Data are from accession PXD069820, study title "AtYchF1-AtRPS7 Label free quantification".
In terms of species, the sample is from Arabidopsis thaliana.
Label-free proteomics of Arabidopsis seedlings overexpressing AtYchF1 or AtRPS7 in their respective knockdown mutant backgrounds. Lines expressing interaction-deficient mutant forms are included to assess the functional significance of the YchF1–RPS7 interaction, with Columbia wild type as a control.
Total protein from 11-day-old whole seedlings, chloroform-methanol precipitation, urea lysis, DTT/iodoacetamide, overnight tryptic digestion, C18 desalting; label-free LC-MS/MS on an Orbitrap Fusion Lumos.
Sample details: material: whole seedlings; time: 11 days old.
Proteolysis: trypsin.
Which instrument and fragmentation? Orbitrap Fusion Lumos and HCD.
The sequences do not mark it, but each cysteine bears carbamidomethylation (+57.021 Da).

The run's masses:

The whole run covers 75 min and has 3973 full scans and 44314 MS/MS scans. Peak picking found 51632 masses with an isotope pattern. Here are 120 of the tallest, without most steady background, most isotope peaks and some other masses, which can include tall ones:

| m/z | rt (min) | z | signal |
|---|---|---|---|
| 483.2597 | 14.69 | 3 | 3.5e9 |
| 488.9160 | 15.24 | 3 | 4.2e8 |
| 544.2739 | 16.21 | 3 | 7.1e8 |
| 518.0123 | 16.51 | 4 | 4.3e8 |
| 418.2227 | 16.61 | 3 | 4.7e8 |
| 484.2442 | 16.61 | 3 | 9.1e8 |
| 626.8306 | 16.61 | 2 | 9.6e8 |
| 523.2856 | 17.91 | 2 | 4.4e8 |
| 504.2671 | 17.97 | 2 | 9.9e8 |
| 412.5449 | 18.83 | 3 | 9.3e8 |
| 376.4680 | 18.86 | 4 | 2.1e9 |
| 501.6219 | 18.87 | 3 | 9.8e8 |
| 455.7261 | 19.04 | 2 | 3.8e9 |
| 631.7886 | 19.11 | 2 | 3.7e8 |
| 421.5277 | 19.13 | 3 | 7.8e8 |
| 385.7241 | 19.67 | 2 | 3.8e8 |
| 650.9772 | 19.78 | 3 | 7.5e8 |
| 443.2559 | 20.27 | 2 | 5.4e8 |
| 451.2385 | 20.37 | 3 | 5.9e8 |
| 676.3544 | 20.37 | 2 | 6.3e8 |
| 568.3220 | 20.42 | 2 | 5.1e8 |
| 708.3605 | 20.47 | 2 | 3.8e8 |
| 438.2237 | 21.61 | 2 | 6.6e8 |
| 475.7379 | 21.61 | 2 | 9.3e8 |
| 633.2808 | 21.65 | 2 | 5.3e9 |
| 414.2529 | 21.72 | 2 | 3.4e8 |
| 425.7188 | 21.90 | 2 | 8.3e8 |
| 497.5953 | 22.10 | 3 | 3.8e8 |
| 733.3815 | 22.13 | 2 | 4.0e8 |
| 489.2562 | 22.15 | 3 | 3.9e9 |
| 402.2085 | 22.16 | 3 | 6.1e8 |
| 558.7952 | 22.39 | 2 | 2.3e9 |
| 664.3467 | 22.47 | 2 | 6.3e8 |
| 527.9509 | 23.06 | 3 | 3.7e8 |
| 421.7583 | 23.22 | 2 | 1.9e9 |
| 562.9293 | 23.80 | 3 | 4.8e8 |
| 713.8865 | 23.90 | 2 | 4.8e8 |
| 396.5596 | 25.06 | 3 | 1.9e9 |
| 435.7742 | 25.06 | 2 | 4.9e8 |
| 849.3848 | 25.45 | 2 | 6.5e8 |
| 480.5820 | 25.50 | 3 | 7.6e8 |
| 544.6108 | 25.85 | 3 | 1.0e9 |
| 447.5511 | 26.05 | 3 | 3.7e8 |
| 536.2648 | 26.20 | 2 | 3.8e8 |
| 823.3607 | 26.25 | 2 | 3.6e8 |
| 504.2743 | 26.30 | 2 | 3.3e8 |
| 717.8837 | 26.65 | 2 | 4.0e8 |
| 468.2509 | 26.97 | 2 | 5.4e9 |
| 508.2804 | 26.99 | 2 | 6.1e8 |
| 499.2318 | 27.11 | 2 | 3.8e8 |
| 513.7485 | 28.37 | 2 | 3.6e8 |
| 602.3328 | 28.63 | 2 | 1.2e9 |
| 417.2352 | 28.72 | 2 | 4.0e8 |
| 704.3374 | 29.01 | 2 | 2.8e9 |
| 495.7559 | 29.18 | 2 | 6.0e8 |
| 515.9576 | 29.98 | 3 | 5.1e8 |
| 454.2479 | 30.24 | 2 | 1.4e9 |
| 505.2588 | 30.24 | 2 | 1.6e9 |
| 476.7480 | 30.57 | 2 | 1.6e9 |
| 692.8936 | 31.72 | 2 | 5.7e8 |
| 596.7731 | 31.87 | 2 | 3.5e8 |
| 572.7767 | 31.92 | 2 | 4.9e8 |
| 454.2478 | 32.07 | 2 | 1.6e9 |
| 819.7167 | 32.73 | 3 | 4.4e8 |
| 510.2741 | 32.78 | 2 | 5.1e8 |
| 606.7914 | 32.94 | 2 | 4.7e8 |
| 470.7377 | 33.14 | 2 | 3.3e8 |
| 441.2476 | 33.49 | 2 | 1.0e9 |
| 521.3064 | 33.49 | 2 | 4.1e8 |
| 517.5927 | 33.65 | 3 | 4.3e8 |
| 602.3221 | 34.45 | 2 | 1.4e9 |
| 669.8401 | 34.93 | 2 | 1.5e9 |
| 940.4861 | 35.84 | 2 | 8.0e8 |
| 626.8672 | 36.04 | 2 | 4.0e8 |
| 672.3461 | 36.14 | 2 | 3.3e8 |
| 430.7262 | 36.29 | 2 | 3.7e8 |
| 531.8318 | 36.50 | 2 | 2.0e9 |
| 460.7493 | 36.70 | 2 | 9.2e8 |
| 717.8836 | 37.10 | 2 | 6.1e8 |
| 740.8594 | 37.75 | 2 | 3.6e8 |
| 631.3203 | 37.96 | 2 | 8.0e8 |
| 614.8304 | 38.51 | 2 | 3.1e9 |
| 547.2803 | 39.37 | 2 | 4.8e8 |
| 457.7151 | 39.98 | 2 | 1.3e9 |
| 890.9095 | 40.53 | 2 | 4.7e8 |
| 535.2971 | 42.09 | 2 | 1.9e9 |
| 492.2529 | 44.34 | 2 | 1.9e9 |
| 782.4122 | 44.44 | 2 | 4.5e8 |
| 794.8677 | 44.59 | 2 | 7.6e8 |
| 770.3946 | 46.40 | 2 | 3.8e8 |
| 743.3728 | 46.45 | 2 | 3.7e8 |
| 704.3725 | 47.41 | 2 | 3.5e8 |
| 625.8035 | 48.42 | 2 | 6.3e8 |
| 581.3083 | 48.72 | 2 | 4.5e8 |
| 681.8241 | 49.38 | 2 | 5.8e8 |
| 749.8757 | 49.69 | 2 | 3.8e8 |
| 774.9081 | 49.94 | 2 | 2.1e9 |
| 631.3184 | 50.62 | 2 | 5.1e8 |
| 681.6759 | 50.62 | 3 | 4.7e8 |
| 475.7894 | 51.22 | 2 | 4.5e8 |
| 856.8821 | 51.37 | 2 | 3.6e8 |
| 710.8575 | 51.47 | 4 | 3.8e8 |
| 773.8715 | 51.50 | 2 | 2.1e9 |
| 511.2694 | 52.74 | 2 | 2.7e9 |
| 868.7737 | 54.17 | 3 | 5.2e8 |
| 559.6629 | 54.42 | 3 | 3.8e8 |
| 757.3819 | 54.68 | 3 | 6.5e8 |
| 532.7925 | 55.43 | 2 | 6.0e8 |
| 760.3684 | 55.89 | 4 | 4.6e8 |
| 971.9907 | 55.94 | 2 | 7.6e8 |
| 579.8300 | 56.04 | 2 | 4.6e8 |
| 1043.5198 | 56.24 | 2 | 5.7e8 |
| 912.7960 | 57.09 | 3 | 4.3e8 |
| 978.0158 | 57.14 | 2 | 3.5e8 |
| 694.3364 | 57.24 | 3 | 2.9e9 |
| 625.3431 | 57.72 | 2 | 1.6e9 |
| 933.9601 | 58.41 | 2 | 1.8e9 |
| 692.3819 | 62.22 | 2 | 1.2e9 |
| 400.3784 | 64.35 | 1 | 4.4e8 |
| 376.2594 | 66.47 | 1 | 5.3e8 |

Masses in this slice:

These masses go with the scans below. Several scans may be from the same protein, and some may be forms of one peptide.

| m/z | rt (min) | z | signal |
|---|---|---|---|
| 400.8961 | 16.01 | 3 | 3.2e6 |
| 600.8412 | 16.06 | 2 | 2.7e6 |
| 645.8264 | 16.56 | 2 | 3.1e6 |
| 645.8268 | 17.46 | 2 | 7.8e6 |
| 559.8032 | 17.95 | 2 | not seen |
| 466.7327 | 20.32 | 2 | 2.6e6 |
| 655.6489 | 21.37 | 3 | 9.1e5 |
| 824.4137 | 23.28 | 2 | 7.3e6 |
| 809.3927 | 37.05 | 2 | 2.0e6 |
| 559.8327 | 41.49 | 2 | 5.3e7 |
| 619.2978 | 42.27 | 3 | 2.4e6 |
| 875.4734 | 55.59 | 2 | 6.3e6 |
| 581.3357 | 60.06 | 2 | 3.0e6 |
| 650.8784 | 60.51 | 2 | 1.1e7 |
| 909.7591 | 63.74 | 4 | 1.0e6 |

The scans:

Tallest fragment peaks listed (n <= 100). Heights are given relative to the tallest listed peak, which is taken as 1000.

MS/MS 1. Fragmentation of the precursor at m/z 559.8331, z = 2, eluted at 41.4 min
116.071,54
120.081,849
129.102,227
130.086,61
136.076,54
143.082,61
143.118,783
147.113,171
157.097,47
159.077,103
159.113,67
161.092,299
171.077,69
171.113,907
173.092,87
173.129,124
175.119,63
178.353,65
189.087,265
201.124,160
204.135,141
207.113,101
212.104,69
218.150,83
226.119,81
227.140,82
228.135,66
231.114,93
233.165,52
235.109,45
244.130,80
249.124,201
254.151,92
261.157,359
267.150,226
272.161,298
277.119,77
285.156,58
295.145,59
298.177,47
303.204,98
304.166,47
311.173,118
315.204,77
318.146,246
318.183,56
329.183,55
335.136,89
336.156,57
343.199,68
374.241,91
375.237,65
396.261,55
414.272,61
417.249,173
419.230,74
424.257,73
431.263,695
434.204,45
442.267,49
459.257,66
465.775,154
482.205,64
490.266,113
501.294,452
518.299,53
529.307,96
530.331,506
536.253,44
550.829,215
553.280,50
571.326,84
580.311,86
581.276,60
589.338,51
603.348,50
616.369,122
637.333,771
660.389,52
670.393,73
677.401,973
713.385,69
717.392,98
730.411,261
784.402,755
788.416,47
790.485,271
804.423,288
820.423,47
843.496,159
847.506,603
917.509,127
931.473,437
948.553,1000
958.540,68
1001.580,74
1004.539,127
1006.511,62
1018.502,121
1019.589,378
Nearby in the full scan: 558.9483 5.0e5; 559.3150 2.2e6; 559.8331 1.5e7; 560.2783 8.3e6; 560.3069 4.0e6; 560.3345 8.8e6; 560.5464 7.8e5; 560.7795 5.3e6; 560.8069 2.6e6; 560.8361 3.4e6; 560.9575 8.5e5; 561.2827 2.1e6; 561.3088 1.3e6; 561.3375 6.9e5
Identified fragments:
  147.113 y1
  261.157 y2
  374.241 y3
  431.263 y4
  530.331 y5
  677.401 y6
  790.485 y7
  847.506 y8
  424.257 y8^2
  948.553 y9
  1019.589 y10
  171.113 b2
  272.161 b3
  329.183 b4
  442.267 b5
  589.338 b6
  129.102 y1-H2O
  130.086 y1-NH3
  244.130 y2-NH3
  465.775 y9-H2O^2
  1001.580 y10-H2O
  501.294 y10-H2O^2
  254.151 b3-H2O
  311.173 b4-H2O
  571.326 b6-H2O
  670.393 b7-H2O
  143.118 a2
  414.272 a5
  550.829 precursor-H2O^2
  157.097 internal-VG
  159.077 internal-TG
  173.092 internal-AT
  228.135 internal-LN
  285.156 internal-GLN
  304.166 internal-FVG
  318.183 internal-GLF
  343.199 internal-ATGL
  419.230 internal-TGLF
  120.081 imm(F)
Peptide candidates:
- VATGLFVGLNK (99%)
From: Large ribosomal subunit protein eL36x (RPL36C, Q9LZ57)
Probably co-isolated: TSFFGYNVGK [z=2] - b2 189.087, y2 204.135, y3 303.204, b3 336.156, y4 417.249, y5 580.311, y6 637.333, y7 784.402, y8 931.473, y9 1018.502

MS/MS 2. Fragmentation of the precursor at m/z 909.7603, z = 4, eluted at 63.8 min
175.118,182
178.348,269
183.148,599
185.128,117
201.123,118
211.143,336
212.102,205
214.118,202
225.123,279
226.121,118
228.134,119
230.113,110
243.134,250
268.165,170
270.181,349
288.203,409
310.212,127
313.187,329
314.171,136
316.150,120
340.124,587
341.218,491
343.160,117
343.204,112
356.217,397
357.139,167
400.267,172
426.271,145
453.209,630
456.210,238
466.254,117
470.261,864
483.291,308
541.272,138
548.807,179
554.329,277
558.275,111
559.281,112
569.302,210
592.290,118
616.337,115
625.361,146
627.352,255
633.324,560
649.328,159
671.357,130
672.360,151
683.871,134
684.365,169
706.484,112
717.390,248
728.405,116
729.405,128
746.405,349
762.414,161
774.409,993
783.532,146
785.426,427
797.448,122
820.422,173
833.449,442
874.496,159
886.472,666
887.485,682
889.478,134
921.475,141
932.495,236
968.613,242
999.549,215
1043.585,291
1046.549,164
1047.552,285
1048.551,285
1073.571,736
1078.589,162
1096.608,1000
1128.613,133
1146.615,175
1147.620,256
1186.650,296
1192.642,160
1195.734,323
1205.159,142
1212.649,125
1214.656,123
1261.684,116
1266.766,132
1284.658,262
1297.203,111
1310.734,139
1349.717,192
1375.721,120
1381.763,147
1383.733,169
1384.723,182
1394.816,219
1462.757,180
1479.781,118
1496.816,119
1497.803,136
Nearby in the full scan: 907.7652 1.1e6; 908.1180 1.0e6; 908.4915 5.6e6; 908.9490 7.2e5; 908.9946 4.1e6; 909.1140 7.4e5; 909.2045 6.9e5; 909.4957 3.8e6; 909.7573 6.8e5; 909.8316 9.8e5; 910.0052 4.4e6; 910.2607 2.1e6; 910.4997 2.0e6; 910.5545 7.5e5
Identified fragments:
  175.118 y1
  343.204 y3
  627.352 y6
  728.405 y7
  785.426 y8
  886.472 y9
  999.549 y10
  1096.608 y11
  548.807 y11^2
  1381.763 y14
  1297.203 y25^2
  340.124 b3
  453.209 b4
  649.328 b6
  762.414 b7
  833.449 b8
  1043.585 b10
  1310.734 b13
  729.405 b14^2
  1078.589 y11-H2O
  1205.159 b23-H2O^2
  1261.684 b24-H2O^2
  268.165 internal-PIG
  310.212 internal-IPV
  470.261 internal-PITGT
Peptide candidates:
- DSHIPVLAPLPIGFAVFMVHLATIPITGTGINPAR (99%)
From: Aquaporin PIP2-7 (PIP2-7, P93004)

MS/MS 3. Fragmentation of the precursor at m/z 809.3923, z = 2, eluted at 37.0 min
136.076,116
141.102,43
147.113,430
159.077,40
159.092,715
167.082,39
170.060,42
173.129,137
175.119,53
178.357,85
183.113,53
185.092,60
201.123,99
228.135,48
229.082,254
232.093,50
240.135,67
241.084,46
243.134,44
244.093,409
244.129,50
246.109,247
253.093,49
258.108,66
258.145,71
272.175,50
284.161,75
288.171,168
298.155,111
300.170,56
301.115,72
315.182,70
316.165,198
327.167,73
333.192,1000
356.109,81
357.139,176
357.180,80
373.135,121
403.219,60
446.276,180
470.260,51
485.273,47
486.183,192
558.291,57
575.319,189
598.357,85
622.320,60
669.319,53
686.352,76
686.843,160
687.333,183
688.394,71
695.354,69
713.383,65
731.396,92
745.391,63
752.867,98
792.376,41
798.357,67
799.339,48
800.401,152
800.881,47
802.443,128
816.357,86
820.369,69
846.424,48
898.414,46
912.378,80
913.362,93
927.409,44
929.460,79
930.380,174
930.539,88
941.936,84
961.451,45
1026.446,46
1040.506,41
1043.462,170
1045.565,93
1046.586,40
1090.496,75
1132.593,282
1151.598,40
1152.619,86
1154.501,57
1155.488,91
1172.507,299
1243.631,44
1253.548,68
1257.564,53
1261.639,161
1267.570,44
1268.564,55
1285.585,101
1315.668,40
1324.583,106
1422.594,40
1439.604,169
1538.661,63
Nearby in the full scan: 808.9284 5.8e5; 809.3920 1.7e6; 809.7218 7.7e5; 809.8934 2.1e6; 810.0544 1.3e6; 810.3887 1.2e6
Identified fragments:
  147.113 y1
  333.192 y2
  446.276 y3
  575.319 y4
  802.443 y6
  930.539 y7
  1045.565 y8
  1132.593 y9
  1261.639 y10
  695.354 y11^2
  752.867 y12^2
  229.082 b2
  357.139 b3
  486.183 b4
  930.380 b8
  1043.462 b9
  1172.507 b10
  1285.585 b11
  315.182 y2-H2O
  316.165 y2-NH3
  558.291 y4-NH3
  1243.631 y10-H2O
  622.320 y10-H2O^2
  686.352 y11-H2O^2
  686.843 y11-NH3^2
  912.378 b8-H2O
  1026.446 b9-NH3
  1154.501 b10-H2O
  1155.488 b10-NH3
  1267.570 b11-H2O
  1268.564 b11-NH3
  800.881 precursor-NH3^2
  228.135 internal-NI
  243.134 internal-IE
  244.093 internal-DQ
  244.129 internal-DK
  258.108 internal-QE
  272.175 internal-IW-CO
  300.170 internal-IW
  357.180 internal-NIE
  373.135 internal-DQE
  470.260 internal-NIEI
  485.273 internal-KNIE
  159.092 imm(W)
Peptide candidates:
- (+42.01)-ADQESDKNIEIWK (99%)
From: Eukaryotic peptide chain release factor subunit 1-3 (ERF1-3, P35614)

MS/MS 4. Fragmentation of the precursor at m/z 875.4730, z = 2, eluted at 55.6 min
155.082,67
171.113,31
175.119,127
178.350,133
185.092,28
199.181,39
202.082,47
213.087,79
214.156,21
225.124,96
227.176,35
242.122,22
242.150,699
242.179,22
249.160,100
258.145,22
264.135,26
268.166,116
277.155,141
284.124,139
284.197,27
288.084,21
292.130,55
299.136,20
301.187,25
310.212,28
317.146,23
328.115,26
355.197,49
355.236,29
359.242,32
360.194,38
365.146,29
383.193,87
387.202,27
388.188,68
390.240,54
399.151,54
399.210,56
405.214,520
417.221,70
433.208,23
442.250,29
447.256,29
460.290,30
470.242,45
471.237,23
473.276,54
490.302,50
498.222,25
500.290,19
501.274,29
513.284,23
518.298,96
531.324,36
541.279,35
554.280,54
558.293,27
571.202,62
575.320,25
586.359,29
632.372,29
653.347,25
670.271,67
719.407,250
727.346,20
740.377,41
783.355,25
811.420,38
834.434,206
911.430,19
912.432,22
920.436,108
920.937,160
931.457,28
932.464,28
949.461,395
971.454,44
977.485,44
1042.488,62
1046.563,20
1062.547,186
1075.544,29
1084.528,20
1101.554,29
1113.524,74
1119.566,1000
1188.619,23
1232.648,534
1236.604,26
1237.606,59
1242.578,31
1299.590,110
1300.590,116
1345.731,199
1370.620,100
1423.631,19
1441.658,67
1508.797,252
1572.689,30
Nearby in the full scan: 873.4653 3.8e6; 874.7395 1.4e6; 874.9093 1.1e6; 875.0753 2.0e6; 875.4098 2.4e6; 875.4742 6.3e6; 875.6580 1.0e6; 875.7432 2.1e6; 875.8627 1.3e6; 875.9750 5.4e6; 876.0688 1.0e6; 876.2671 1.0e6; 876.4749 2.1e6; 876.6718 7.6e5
Identified fragments:
  175.119 y1
  359.242 y3
  460.290 y4
  531.324 y5
  632.372 y6
  719.407 y7
  834.434 y8
  949.461 y9
  1062.547 y10
  1119.566 y11
  1232.648 y12
  1345.731 y13
  1508.797 y14
  242.150 b2
  405.214 b3
  518.298 b4
  931.457 y9-H2O
  225.124 b2-NH3
  387.202 b3-H2O
  388.188 b3-NH3
  500.290 b4-H2O
  501.274 b4-NH3
  1101.554 b10-NH3
  214.156 a2
  490.302 a4
  171.113 internal-LG
  199.181 internal-LL-CO
  227.176 internal-LL
  249.160 internal-YL-CO
  264.135 internal-QY-CO
  277.155 internal-YL
  284.197 internal-LLG
  292.130 internal-QY
  390.240 internal-YLL
  932.464 y9-H2O iso1
Peptide candidates:
- LQYLLGIDDSTATALR (99%)
From: Protein TIC110, chloroplastic (TIC110, Q8LPR9)

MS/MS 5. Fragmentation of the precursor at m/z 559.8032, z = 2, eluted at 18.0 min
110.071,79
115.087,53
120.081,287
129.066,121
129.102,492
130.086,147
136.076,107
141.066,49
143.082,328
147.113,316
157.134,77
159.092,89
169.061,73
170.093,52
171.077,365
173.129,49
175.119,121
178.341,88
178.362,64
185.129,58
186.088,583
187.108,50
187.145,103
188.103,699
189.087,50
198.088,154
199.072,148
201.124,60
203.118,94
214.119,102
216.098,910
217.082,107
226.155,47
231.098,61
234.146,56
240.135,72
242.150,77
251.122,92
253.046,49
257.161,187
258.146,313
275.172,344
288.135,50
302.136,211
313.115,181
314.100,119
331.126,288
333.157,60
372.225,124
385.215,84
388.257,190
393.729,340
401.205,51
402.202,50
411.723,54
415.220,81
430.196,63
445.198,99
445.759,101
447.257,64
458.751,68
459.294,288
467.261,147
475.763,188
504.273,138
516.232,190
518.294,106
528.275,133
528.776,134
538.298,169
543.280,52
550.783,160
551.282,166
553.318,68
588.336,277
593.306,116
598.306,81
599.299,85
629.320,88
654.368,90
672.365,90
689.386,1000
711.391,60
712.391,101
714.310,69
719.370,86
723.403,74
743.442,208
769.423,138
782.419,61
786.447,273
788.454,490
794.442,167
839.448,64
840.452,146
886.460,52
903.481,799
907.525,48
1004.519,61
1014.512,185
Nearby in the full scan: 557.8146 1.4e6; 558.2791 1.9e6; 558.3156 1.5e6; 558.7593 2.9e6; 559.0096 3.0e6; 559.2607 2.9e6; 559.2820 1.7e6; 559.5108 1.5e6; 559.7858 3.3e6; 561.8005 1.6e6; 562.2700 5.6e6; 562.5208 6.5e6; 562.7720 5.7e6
Identified fragments:
  147.113 y1
  234.146 y2
  447.257 y5
  518.294 y6
  786.447 y8
  393.729 y8^2
  467.261 y9^2
  186.088 b2
  333.157 b3
  129.102 y1-H2O
  130.086 y1-NH3
  672.365 y7-NH3
  769.423 y8-NH3
  385.215 y8-NH3^2
  458.751 y9-NH3^2
  169.061 b2-NH3
  551.282 precursor-NH3^2
  214.119 internal-AAA
  120.081 imm(F)
Peptide candidates:
- ANFPK(+43.01)AAAASK (90%)
From: Large ribosomal subunit protein eL24y (RPL24B, P38666)

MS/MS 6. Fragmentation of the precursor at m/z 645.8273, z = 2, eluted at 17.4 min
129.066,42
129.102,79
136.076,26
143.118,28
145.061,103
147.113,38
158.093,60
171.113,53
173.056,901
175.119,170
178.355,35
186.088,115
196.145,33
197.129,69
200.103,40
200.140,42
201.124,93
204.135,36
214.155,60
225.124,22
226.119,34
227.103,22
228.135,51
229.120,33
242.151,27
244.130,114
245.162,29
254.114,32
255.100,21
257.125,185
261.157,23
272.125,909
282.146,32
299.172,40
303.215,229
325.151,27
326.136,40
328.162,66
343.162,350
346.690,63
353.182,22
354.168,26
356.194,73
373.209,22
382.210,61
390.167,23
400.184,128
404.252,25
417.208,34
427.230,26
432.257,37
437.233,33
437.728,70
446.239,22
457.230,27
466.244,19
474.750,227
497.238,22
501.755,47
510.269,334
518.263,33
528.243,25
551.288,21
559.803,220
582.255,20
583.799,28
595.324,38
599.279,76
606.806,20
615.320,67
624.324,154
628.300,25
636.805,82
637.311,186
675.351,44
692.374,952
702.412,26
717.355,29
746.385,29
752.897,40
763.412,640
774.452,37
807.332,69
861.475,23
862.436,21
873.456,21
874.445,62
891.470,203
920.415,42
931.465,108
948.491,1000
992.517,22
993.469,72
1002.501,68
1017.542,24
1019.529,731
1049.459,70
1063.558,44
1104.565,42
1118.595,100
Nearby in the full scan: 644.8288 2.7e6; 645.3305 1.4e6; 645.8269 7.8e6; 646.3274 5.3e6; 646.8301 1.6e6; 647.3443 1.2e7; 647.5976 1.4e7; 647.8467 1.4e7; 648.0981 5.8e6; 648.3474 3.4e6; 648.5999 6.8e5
Identified fragments:
  175.119 y1
  303.215 y2
  432.257 y3
  595.324 y4
  692.374 y5
  346.690 y5^2
  763.412 y6
  382.210 y6^2
  891.470 y7
  446.239 y7^2
  948.491 y8
  474.750 y8^2
  1019.529 y9
  510.269 y9^2
  1118.595 y10
  559.803 y10^2
  173.056 b1
  272.125 b2
  343.162 b3
  400.184 b4
  528.243 b5
  599.279 b6
  158.093 y1-NH3
  675.351 y5-NH3
  746.385 y6-NH3
  873.456 y7-H2O
  874.445 y7-NH3
  437.233 y7-H2O^2
  437.728 y7-NH3^2
  931.465 y8-NH3
  1002.501 y9-NH3
  501.755 y9-NH3^2
  551.288 y10-NH3^2
  254.114 b2-H2O
  325.151 b3-H2O
  582.255 b6-NH3
  145.061 a1
  244.130 a2
  637.311 precursor-NH3^2
  129.066 internal-AG
  143.118 internal-VA-CO
  171.113 internal-VA
  186.088 internal-GQ
  200.103 internal-QA
  228.135 internal-VAG
  257.125 internal-AGQ
  328.162 internal-AGQA
  356.194 internal-VAGQ
  390.167 internal-PYE
  518.263 internal-PYEK
  136.076 imm(Y)
Peptide candidates:
- (+43.01)-EVAGQAPYEKR (90%)
From: Large ribosomal subunit protein eL36x (RPL36C, Q9LZ57) (or a close relative)

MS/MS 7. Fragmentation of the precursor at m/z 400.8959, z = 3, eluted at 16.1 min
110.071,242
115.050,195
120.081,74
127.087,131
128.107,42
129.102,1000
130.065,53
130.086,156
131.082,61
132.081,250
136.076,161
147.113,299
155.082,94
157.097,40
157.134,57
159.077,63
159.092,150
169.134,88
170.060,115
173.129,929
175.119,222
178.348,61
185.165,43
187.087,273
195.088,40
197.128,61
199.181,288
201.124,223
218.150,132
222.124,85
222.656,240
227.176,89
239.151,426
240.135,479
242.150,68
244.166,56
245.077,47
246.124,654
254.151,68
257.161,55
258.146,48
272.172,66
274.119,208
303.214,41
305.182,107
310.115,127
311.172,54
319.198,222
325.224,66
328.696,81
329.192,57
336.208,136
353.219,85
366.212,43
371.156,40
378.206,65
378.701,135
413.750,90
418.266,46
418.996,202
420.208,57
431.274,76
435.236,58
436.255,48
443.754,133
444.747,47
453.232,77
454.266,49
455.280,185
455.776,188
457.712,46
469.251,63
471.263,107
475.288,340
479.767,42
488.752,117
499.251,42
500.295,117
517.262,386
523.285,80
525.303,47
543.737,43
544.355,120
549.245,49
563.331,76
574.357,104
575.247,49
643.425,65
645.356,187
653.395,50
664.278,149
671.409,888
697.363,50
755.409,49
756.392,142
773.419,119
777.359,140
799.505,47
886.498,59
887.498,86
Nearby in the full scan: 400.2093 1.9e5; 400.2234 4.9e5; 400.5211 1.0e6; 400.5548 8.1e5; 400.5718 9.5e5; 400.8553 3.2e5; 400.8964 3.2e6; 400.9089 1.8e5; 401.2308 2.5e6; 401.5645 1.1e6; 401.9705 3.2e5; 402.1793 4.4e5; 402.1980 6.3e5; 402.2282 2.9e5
Identified fragments:
  147.113 y1
  218.150 y2
  319.198 y3
  418.266 y4
  475.288 y5
  574.357 y6
  671.409 y7
  336.208 y7^2
  799.505 y8
  274.119 b2
  129.102 y1-H2O
  130.086 y1-NH3
  201.124 y2-NH3
  653.395 y7-H2O
  455.280 y9-H2O^2
  455.776 y9-NH3^2
  246.124 a2
  240.135 internal-GVT-H2O
  254.151 internal-PVG
  258.146 internal-GVT
  325.224 internal-KPV
  353.219 internal-PVGV
  454.266 internal-PVGVT
  525.303 internal-PVGVTA
  159.092 imm(W)
Peptide candidates:
- SWQKPVGVTAK (99%)
From: PsbP domain-containing protein 3, chloroplastic (PPD3, Q9S720)

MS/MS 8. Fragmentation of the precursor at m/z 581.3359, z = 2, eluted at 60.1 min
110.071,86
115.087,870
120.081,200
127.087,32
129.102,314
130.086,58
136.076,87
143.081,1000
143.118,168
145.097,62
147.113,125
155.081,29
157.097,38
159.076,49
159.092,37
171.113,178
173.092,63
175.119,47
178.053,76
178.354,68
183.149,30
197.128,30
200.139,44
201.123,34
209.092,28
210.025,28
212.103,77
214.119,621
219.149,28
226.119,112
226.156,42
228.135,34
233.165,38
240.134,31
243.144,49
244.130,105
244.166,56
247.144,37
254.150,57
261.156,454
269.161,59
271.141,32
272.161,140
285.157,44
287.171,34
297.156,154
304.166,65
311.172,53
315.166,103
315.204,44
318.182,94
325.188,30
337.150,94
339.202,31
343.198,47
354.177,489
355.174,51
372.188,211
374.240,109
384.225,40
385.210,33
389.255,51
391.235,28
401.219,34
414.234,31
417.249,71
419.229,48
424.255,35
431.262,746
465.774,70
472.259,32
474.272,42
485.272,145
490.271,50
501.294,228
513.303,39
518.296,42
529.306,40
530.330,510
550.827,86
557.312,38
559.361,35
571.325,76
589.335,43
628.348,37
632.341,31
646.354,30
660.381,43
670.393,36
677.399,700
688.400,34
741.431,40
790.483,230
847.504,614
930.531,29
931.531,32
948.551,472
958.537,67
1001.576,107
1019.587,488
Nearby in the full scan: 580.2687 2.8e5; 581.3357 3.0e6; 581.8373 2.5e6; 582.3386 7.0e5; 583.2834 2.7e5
Compared with scan 1, this peptide measures about 43.01 Da heavier. The peaks in common include scan 1's y4, y5, y6, y7, y8, y8^2, y9 and y10. Shifted by that mass: scan 1's b2 to 214.119, b3 to 315.166, b4 to 372.188, b5 to 485.272, b6 to 632.341.
Identified fragments:
  147.113 y1
  261.156 y2
  374.240 y3
  431.262 y4
  530.330 y5
  677.399 y6
  339.202 y6^2
  790.483 y7
  847.504 y8
  424.255 y8^2
  948.551 y9
  1019.587 y10
  143.081 b1
  214.119 b2
  315.166 b3
  372.188 b4
  485.272 b5
  632.341 b6
  129.102 y1-H2O
  130.086 y1-NH3
  243.144 y2-H2O
  244.130 y2-NH3
  414.234 y4-NH3
  513.303 y5-NH3
  931.531 y9-NH3
  465.774 y9-H2O^2
  1001.576 y10-H2O
  501.294 y10-H2O^2
  297.156 b3-H2O
  354.177 b4-H2O
  115.087 a1
  287.171 a3
  143.118 internal-GL-CO
  145.097 internal-AT-CO
  155.081 internal-AT-H2O
  157.097 internal-VG
  159.076 internal-TG
  171.113 internal-GL
  173.092 internal-AT
  200.139 internal-LN-CO
  219.149 internal-FV-CO
  228.135 internal-LN
  247.144 internal-FV
  254.150 internal-TGL-H2O
  272.161 internal-TGL
  285.157 internal-GLN
  304.166 internal-FVG
  318.182 internal-GLF
  343.198 internal-ATGL
  384.225 internal-VGLN
  417.249 internal-GLFV
  419.229 internal-TGLF
  120.081 imm(F)
Peptide candidates:
- (+43.01)-VATGLFVGLNK (90%)
From: Large ribosomal subunit protein eL36x (RPL36C, Q9LZ57)

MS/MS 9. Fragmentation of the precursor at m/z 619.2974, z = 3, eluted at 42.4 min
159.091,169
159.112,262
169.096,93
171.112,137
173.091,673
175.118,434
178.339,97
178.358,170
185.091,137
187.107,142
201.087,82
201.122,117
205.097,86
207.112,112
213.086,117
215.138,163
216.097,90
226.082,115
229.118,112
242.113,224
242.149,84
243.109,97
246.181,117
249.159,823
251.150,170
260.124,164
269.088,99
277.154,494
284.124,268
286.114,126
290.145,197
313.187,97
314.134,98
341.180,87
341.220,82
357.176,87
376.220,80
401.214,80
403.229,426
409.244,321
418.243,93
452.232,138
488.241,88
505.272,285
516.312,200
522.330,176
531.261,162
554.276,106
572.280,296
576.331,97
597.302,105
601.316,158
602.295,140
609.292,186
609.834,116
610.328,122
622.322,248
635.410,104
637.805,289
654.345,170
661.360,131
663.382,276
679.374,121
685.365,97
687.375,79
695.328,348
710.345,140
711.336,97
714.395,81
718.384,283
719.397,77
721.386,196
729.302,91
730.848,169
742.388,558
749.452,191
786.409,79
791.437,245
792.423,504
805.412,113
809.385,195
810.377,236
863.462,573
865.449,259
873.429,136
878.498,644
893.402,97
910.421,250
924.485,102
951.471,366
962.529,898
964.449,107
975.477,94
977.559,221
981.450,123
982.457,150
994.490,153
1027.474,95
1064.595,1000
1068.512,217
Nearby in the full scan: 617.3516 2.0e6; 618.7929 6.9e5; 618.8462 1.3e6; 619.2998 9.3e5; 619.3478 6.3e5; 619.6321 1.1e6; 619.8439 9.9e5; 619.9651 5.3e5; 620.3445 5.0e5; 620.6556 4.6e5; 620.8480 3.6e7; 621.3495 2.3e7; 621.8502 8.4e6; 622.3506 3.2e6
Identified fragments:
  175.118 y1
  452.232 y3
  695.328 y5
  809.385 y6
  910.421 y7
  981.450 y8
  251.150 b2
  572.280 b5
  685.365 b6
  742.388 b7
  873.429 b8
  893.402 y7-NH3
  554.276 b5-H2O
  714.395 a7
  159.091 imm(W)
  982.457 y8 iso1
Peptide candidates:
- HLYSAIGMATNGWYNR with an M+2 precursor (99%)
From: PsbP domain-containing protein 3, chloroplastic (PPD3, Q9S720)

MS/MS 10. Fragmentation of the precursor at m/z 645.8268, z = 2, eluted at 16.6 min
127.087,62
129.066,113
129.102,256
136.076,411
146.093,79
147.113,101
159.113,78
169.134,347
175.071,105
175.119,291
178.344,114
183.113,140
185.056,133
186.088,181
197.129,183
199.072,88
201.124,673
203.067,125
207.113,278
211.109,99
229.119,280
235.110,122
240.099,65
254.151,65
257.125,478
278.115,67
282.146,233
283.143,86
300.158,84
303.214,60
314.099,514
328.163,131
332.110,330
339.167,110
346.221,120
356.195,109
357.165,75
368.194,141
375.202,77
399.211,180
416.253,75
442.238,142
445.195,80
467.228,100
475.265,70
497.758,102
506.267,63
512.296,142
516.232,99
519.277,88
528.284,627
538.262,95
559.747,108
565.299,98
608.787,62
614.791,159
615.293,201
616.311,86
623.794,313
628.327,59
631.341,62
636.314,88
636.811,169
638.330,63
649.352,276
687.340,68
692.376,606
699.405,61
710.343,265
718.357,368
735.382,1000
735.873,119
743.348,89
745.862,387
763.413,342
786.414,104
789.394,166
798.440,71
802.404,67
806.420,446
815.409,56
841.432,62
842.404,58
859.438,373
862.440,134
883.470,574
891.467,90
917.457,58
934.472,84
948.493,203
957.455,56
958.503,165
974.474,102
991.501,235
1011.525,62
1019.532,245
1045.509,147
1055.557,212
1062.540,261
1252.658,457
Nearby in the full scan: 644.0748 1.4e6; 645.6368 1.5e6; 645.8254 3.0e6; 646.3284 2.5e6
Identified fragments:
  175.119 y1
  346.221 y2
  475.265 y3
  638.330 y4
  735.382 y5
  368.194 y5^2
  806.420 y6
  934.472 y7
  991.501 y8
  1062.540 y9
  229.119 b2
  300.158 b3
  718.357 y5-NH3
  789.394 y6-NH3
  917.457 y7-NH3
  974.474 y8-NH3
  1045.509 y9-NH3
  211.109 b2-H2O
  282.146 b3-H2O
  339.167 b4-H2O
  467.228 b5-H2O
  538.262 b6-H2O
  201.124 a2
  257.125 internal-AGQ
  328.163 internal-AGQA
  356.195 internal-VAGQ
  136.076 imm(Y)
Peptide candidates:
- EVAGQAPYEK(+43.01)R (90%)
From: Large ribosomal subunit protein eL36x (RPL36C, Q9LZ57) (or a close relative)

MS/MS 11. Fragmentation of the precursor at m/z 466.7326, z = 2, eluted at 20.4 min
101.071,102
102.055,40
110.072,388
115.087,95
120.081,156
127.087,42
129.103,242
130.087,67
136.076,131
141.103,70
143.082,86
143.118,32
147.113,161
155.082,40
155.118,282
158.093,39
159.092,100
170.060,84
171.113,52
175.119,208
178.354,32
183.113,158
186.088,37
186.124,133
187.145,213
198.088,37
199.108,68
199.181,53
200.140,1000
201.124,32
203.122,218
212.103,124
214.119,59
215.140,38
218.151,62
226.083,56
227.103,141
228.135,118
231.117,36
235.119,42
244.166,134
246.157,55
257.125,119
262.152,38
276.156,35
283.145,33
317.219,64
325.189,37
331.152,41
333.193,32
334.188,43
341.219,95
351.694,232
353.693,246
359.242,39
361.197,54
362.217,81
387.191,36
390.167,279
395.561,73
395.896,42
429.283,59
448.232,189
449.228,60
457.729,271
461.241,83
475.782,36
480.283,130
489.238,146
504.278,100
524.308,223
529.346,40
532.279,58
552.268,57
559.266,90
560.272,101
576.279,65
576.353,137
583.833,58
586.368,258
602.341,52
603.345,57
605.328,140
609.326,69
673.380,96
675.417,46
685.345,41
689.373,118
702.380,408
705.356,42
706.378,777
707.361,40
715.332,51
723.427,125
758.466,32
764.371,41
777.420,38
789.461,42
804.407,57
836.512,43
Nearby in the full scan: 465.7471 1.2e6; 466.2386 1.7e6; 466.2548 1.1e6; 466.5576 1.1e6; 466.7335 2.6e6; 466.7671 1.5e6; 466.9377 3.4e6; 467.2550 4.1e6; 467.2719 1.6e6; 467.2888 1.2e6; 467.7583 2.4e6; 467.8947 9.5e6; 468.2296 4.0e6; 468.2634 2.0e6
Identified fragments:
  175.119 y1
  361.197 y2
  448.232 y3
  576.279 y4
  689.373 y5
  804.407 y6
  158.093 y1-NH3
  559.266 y4-NH3
  226.083 b2-H2O
  101.071 a1
  457.729 precursor-H2O^2
  159.092 imm(W)
Peptide candidates:
- QDLQSWR (90%)
From: Uveal autoantigen with coiled-coil/ankyrin (DL3935W, A0A1P8B3W0)
Probably co-isolated: NIPEYVAK [z=2] - y1 147.113, y2 218.151, b2 228.135, y3 317.219, b3 325.189, y4 480.283, y5 609.326, y6 706.378

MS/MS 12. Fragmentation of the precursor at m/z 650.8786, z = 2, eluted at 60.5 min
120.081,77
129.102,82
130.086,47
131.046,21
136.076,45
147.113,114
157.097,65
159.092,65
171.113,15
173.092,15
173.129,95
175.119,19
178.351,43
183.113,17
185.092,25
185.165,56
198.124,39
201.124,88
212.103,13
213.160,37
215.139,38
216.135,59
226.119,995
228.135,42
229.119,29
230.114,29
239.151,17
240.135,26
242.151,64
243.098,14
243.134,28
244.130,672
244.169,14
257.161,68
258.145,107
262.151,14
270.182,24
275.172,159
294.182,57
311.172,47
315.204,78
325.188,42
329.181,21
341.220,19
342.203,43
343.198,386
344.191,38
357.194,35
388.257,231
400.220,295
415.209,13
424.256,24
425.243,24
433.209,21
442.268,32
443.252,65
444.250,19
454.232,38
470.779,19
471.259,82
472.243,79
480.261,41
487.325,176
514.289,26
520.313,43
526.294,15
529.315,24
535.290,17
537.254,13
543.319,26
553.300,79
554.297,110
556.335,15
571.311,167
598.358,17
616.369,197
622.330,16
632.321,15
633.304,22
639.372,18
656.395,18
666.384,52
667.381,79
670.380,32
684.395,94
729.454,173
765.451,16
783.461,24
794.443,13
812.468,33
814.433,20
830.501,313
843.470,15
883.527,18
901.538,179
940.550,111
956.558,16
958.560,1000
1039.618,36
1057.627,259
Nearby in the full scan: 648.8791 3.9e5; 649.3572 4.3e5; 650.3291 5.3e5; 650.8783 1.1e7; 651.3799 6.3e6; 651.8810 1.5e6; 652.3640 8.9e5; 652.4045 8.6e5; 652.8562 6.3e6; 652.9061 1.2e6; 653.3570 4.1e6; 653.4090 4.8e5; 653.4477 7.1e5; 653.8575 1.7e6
Identified fragments:
  147.113 y1
  275.172 y2
  388.257 y3
  487.325 y4
  616.369 y5
  729.454 y6
  830.501 y7
  901.538 y8
  958.560 y9
  1057.627 y10
  529.315 y10^2
  131.046 b1
  244.130 b2
  343.198 b3
  400.220 b4
  471.259 b5
  814.433 b8
  129.102 y1-H2O
  130.086 y1-NH3
  257.161 y2-H2O
  258.145 y2-NH3
  598.358 y5-H2O
  883.527 y8-H2O
  442.268 y8-H2O^2
  940.550 y9-H2O
  470.779 y9-H2O^2
  1039.618 y10-H2O
  520.313 y10-H2O^2
  226.119 b2-H2O
  325.188 b3-H2O
  554.297 b6-H2O
  667.381 b7-H2O
  216.135 a2
  315.204 a3
  157.097 internal-VG
  173.092 internal-AT
  185.165 internal-IV-CO
  201.124 internal-EV-CO
  212.103 internal-GAT-H2O
  213.160 internal-IV
  215.139 internal-TL
  228.135 internal-VGA
  229.119 internal-EV
  230.114 internal-GAT
  242.151 internal-IQ
  243.134 internal-LE
  270.182 internal-IVG
  329.181 internal-VGAT
  341.220 internal-VIQ
  342.203 internal-LEV
  443.252 internal-TLEV
Peptide candidates:
- (+43.01)-SIVGATLEVIQK (85%)
- anything else (15%)
From: Large ribosomal subunit protein eL24y (RPL24B, P38666) (or a close relative)

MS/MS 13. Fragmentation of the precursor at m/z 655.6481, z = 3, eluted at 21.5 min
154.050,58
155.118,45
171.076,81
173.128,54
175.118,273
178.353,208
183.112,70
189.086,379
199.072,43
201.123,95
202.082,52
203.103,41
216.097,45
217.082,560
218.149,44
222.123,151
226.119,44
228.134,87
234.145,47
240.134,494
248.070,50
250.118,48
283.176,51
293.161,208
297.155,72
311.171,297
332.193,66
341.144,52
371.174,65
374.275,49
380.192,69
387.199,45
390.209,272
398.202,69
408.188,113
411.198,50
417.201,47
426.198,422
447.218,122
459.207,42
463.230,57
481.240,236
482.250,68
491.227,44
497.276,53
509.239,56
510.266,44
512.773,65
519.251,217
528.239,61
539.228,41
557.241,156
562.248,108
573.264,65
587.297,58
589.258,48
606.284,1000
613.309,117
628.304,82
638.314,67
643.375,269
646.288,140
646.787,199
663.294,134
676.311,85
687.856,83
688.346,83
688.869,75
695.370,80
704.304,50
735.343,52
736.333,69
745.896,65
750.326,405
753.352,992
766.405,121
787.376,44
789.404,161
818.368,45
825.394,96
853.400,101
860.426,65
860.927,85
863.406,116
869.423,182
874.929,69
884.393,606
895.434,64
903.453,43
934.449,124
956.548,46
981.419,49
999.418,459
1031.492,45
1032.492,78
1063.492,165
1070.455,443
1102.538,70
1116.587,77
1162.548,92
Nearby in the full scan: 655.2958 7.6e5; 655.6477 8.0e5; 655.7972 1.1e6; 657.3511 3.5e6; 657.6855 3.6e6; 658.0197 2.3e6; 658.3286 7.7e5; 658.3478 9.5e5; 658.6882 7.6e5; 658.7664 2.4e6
Identified fragments:
  218.149 y2
  332.193 y3
  447.218 y4
  562.248 y5
  663.294 y6
  750.326 y7
  863.406 y8
  934.449 y9
  1063.492 y10
  1162.548 y11
  825.394 y15^2
  874.929 y16^2
  217.082 b2
  417.201 b4
  1031.492 b9
  1102.538 b10
  201.123 y2-NH3
  459.207 y9-NH3^2
  573.264 y11-NH3^2
  199.072 b2-H2O
  528.239 b5-H2O
  189.086 a2
Peptide candidates:
- SEVTEEKVEALSTDDNAK (99%)
From: Uveal autoantigen with coiled-coil/ankyrin (DL3935W, A0A1P8B3W0)

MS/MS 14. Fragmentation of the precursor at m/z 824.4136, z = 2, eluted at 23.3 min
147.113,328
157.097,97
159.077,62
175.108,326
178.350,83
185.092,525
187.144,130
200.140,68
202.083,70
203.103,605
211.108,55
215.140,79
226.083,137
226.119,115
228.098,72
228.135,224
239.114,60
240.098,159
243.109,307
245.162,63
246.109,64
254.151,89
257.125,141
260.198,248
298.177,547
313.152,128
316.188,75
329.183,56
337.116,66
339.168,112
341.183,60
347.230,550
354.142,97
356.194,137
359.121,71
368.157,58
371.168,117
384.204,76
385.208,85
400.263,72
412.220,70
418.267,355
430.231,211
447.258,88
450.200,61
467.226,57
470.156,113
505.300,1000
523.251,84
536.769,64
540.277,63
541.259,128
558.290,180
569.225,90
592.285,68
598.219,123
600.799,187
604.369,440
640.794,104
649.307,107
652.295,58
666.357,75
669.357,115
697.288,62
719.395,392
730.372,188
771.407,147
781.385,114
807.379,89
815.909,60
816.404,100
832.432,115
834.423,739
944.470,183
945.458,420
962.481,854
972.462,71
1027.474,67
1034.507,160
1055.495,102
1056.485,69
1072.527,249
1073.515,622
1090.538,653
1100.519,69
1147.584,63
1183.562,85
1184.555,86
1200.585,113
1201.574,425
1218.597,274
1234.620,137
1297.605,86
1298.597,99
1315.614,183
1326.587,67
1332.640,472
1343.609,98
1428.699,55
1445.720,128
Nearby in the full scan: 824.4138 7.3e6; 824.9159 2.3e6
Identified fragments:
  147.113 y1
  260.198 y2
  347.230 y3
  418.267 y4
  505.300 y5
  604.369 y6
  719.395 y7
  834.423 y8
  962.481 y9
  1090.538 y10
  1218.597 y11
  1332.640 y12
  1445.720 y13
  203.103 b2
  316.188 b3
  430.231 b4
  558.290 b5
  944.470 y9-H2O
  945.458 y9-NH3
  1072.527 y10-H2O
  1073.515 y10-NH3
  536.769 y10-H2O^2
  1200.585 y11-H2O
  1201.574 y11-NH3
  600.799 y11-H2O^2
  1315.614 y12-NH3
  1428.699 y13-NH3
  185.092 b2-H2O
  298.177 b3-H2O
  412.220 b4-H2O
  540.277 b5-H2O
  541.259 b5-NH3
  175.108 a2
  815.909 precursor-NH3^2
  159.077 internal-SA
  187.144 internal-TL-CO
  200.140 internal-LN-CO
  215.140 internal-TL
  228.098 internal-SAS-H2O
  228.135 internal-LN
  243.109 internal-NQ
  246.109 internal-SAS
  257.125 internal-QQ
  329.183 internal-TLN
  356.194 internal-LNQ
  359.121 internal-QDD
  371.168 internal-NQQ
  816.404 precursor-NH3^2 iso1
Peptide candidates:
- TTLNQQQDDVSASLK (99%)
From: Uveal autoantigen with coiled-coil/ankyrin (DL3935W, A0A1P8B3W0)

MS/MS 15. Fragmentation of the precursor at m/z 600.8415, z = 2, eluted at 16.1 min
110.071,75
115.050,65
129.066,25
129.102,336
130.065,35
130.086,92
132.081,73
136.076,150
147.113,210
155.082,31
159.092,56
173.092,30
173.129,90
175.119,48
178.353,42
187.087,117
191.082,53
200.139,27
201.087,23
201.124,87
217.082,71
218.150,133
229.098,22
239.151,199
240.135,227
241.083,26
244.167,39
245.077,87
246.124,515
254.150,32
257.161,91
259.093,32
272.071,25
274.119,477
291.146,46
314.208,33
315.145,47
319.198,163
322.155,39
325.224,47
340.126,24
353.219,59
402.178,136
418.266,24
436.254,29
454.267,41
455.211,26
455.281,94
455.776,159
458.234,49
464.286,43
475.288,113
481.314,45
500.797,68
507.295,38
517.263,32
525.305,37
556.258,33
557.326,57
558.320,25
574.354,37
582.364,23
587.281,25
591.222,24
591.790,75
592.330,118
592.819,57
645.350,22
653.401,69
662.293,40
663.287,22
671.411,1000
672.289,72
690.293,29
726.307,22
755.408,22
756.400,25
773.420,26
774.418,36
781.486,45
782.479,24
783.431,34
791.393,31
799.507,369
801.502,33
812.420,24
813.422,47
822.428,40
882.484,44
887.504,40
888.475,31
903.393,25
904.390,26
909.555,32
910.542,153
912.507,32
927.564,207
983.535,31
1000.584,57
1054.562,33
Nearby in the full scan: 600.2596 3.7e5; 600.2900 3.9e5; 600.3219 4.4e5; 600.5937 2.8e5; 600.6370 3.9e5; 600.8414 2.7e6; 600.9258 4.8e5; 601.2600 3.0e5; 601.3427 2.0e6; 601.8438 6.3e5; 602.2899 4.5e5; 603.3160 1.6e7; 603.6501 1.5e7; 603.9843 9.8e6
The same neutral mass as scan 7, in a different charge state and at about the same time. The peaks in common include that scan's y1, y2, y3, y4, y5, y6, y7 and y8.
Identified fragments:
  147.113 y1
  218.150 y2
  319.198 y3
  418.266 y4
  475.288 y5
  574.354 y6
  671.411 y7
  799.507 y8
  927.564 y9
  464.286 y9^2
  557.326 y10^2
  274.119 b2
  402.178 b3
  882.484 b8
  983.535 b9
  1054.562 b10
  129.102 y1-H2O
  130.086 y1-NH3
  200.139 y2-H2O
  201.124 y2-NH3
  653.401 y7-H2O
  782.479 y8-NH3
  909.555 y9-H2O
  910.542 y9-NH3
  455.281 y9-H2O^2
  455.776 y9-NH3^2
  246.124 a2
  592.330 precursor-NH3^2
  155.082 internal-TA-H2O
  173.092 internal-TA
  254.150 internal-PVG
  257.161 internal-QK
  315.145 internal-WQ
  325.224 internal-KPV
  353.219 internal-PVGV
  454.267 internal-PVGVT
  525.305 internal-PVGVTA
  159.092 imm(W)
Peptide candidates:
- SWQKPVGVTAK (99%)
From: PsbP domain-containing protein 3, chloroplastic (PPD3, Q9S720)

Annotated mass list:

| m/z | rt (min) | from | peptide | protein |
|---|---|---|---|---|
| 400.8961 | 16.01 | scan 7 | SWQKPVGVTAK | PPD3 |
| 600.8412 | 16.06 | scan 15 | SWQKPVGVTAK | PPD3 |
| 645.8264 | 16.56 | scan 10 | EVAGQAPYEK(+43.01)R | RPL36C (or a close relative) |
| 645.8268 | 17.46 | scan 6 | (+43.01)-EVAGQAPYEKR | RPL36C (or a close relative) |
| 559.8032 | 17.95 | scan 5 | ANFPK(+43.01)AAAASK | RPL24B |
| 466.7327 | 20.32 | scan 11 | QDLQSWR | Uveal autoantigen with coiled-coil/ankyrin (A0A1P8B3W0) |
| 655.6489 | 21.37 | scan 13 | SEVTEEKVEALSTDDNAK | Uveal autoantigen with coiled-coil/ankyrin (A0A1P8B3W0) |
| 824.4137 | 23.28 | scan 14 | TTLNQQQDDVSASLK | Uveal autoantigen with coiled-coil/ankyrin (A0A1P8B3W0) |
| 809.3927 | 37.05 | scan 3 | (+42.01)-ADQESDKNIEIWK | ERF1-3 |
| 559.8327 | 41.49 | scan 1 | VATGLFVGLNK | RPL36C |
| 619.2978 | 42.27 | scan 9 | HLYSAIGMATNGWYNR with an M+2 precursor | PPD3 |
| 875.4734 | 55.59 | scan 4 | LQYLLGIDDSTATALR | TIC110 |
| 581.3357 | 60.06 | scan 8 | (+43.01)-VATGLFVGLNK | RPL36C |
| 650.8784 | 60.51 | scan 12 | (+43.01)-SIVGATLEVIQK | RPL24B (or a close relative) |
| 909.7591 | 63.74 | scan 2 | DSHIPVLAPLPIGFAVFMVHLATIPITGTGINPAR | PIP2-7 |

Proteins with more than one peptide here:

- Scans 1, 6, 8 and 10: 2 peptides of Large ribosomal subunit protein eL36x (RPL36C, Q9LZ57). These scans cover residues 2-12 and 45-55 of its 108 residues. 1 of the peptides could also come from a close relative.
- Scans 5 and 12: 2 peptides of Large ribosomal subunit protein eL24y (RPL24B, P38666). These scans cover residues 84-95 and 142-152 of its 163 residues. 1 of the peptides could also come from a close relative.
- Scans 7, 9 and 15: 2 peptides of PsbP domain-containing protein 3, chloroplastic (PPD3, Q9S720). These scans cover residues 166-176 and 202-217 of its 247 residues.
- Scans 11, 13 and 14: 3 peptides of Uveal autoantigen with coiled-coil/ankyrin (DL3935W, A0A1P8B3W0). These scans cover residues 87-93, 130-144 and 159-176 of its 180 residues.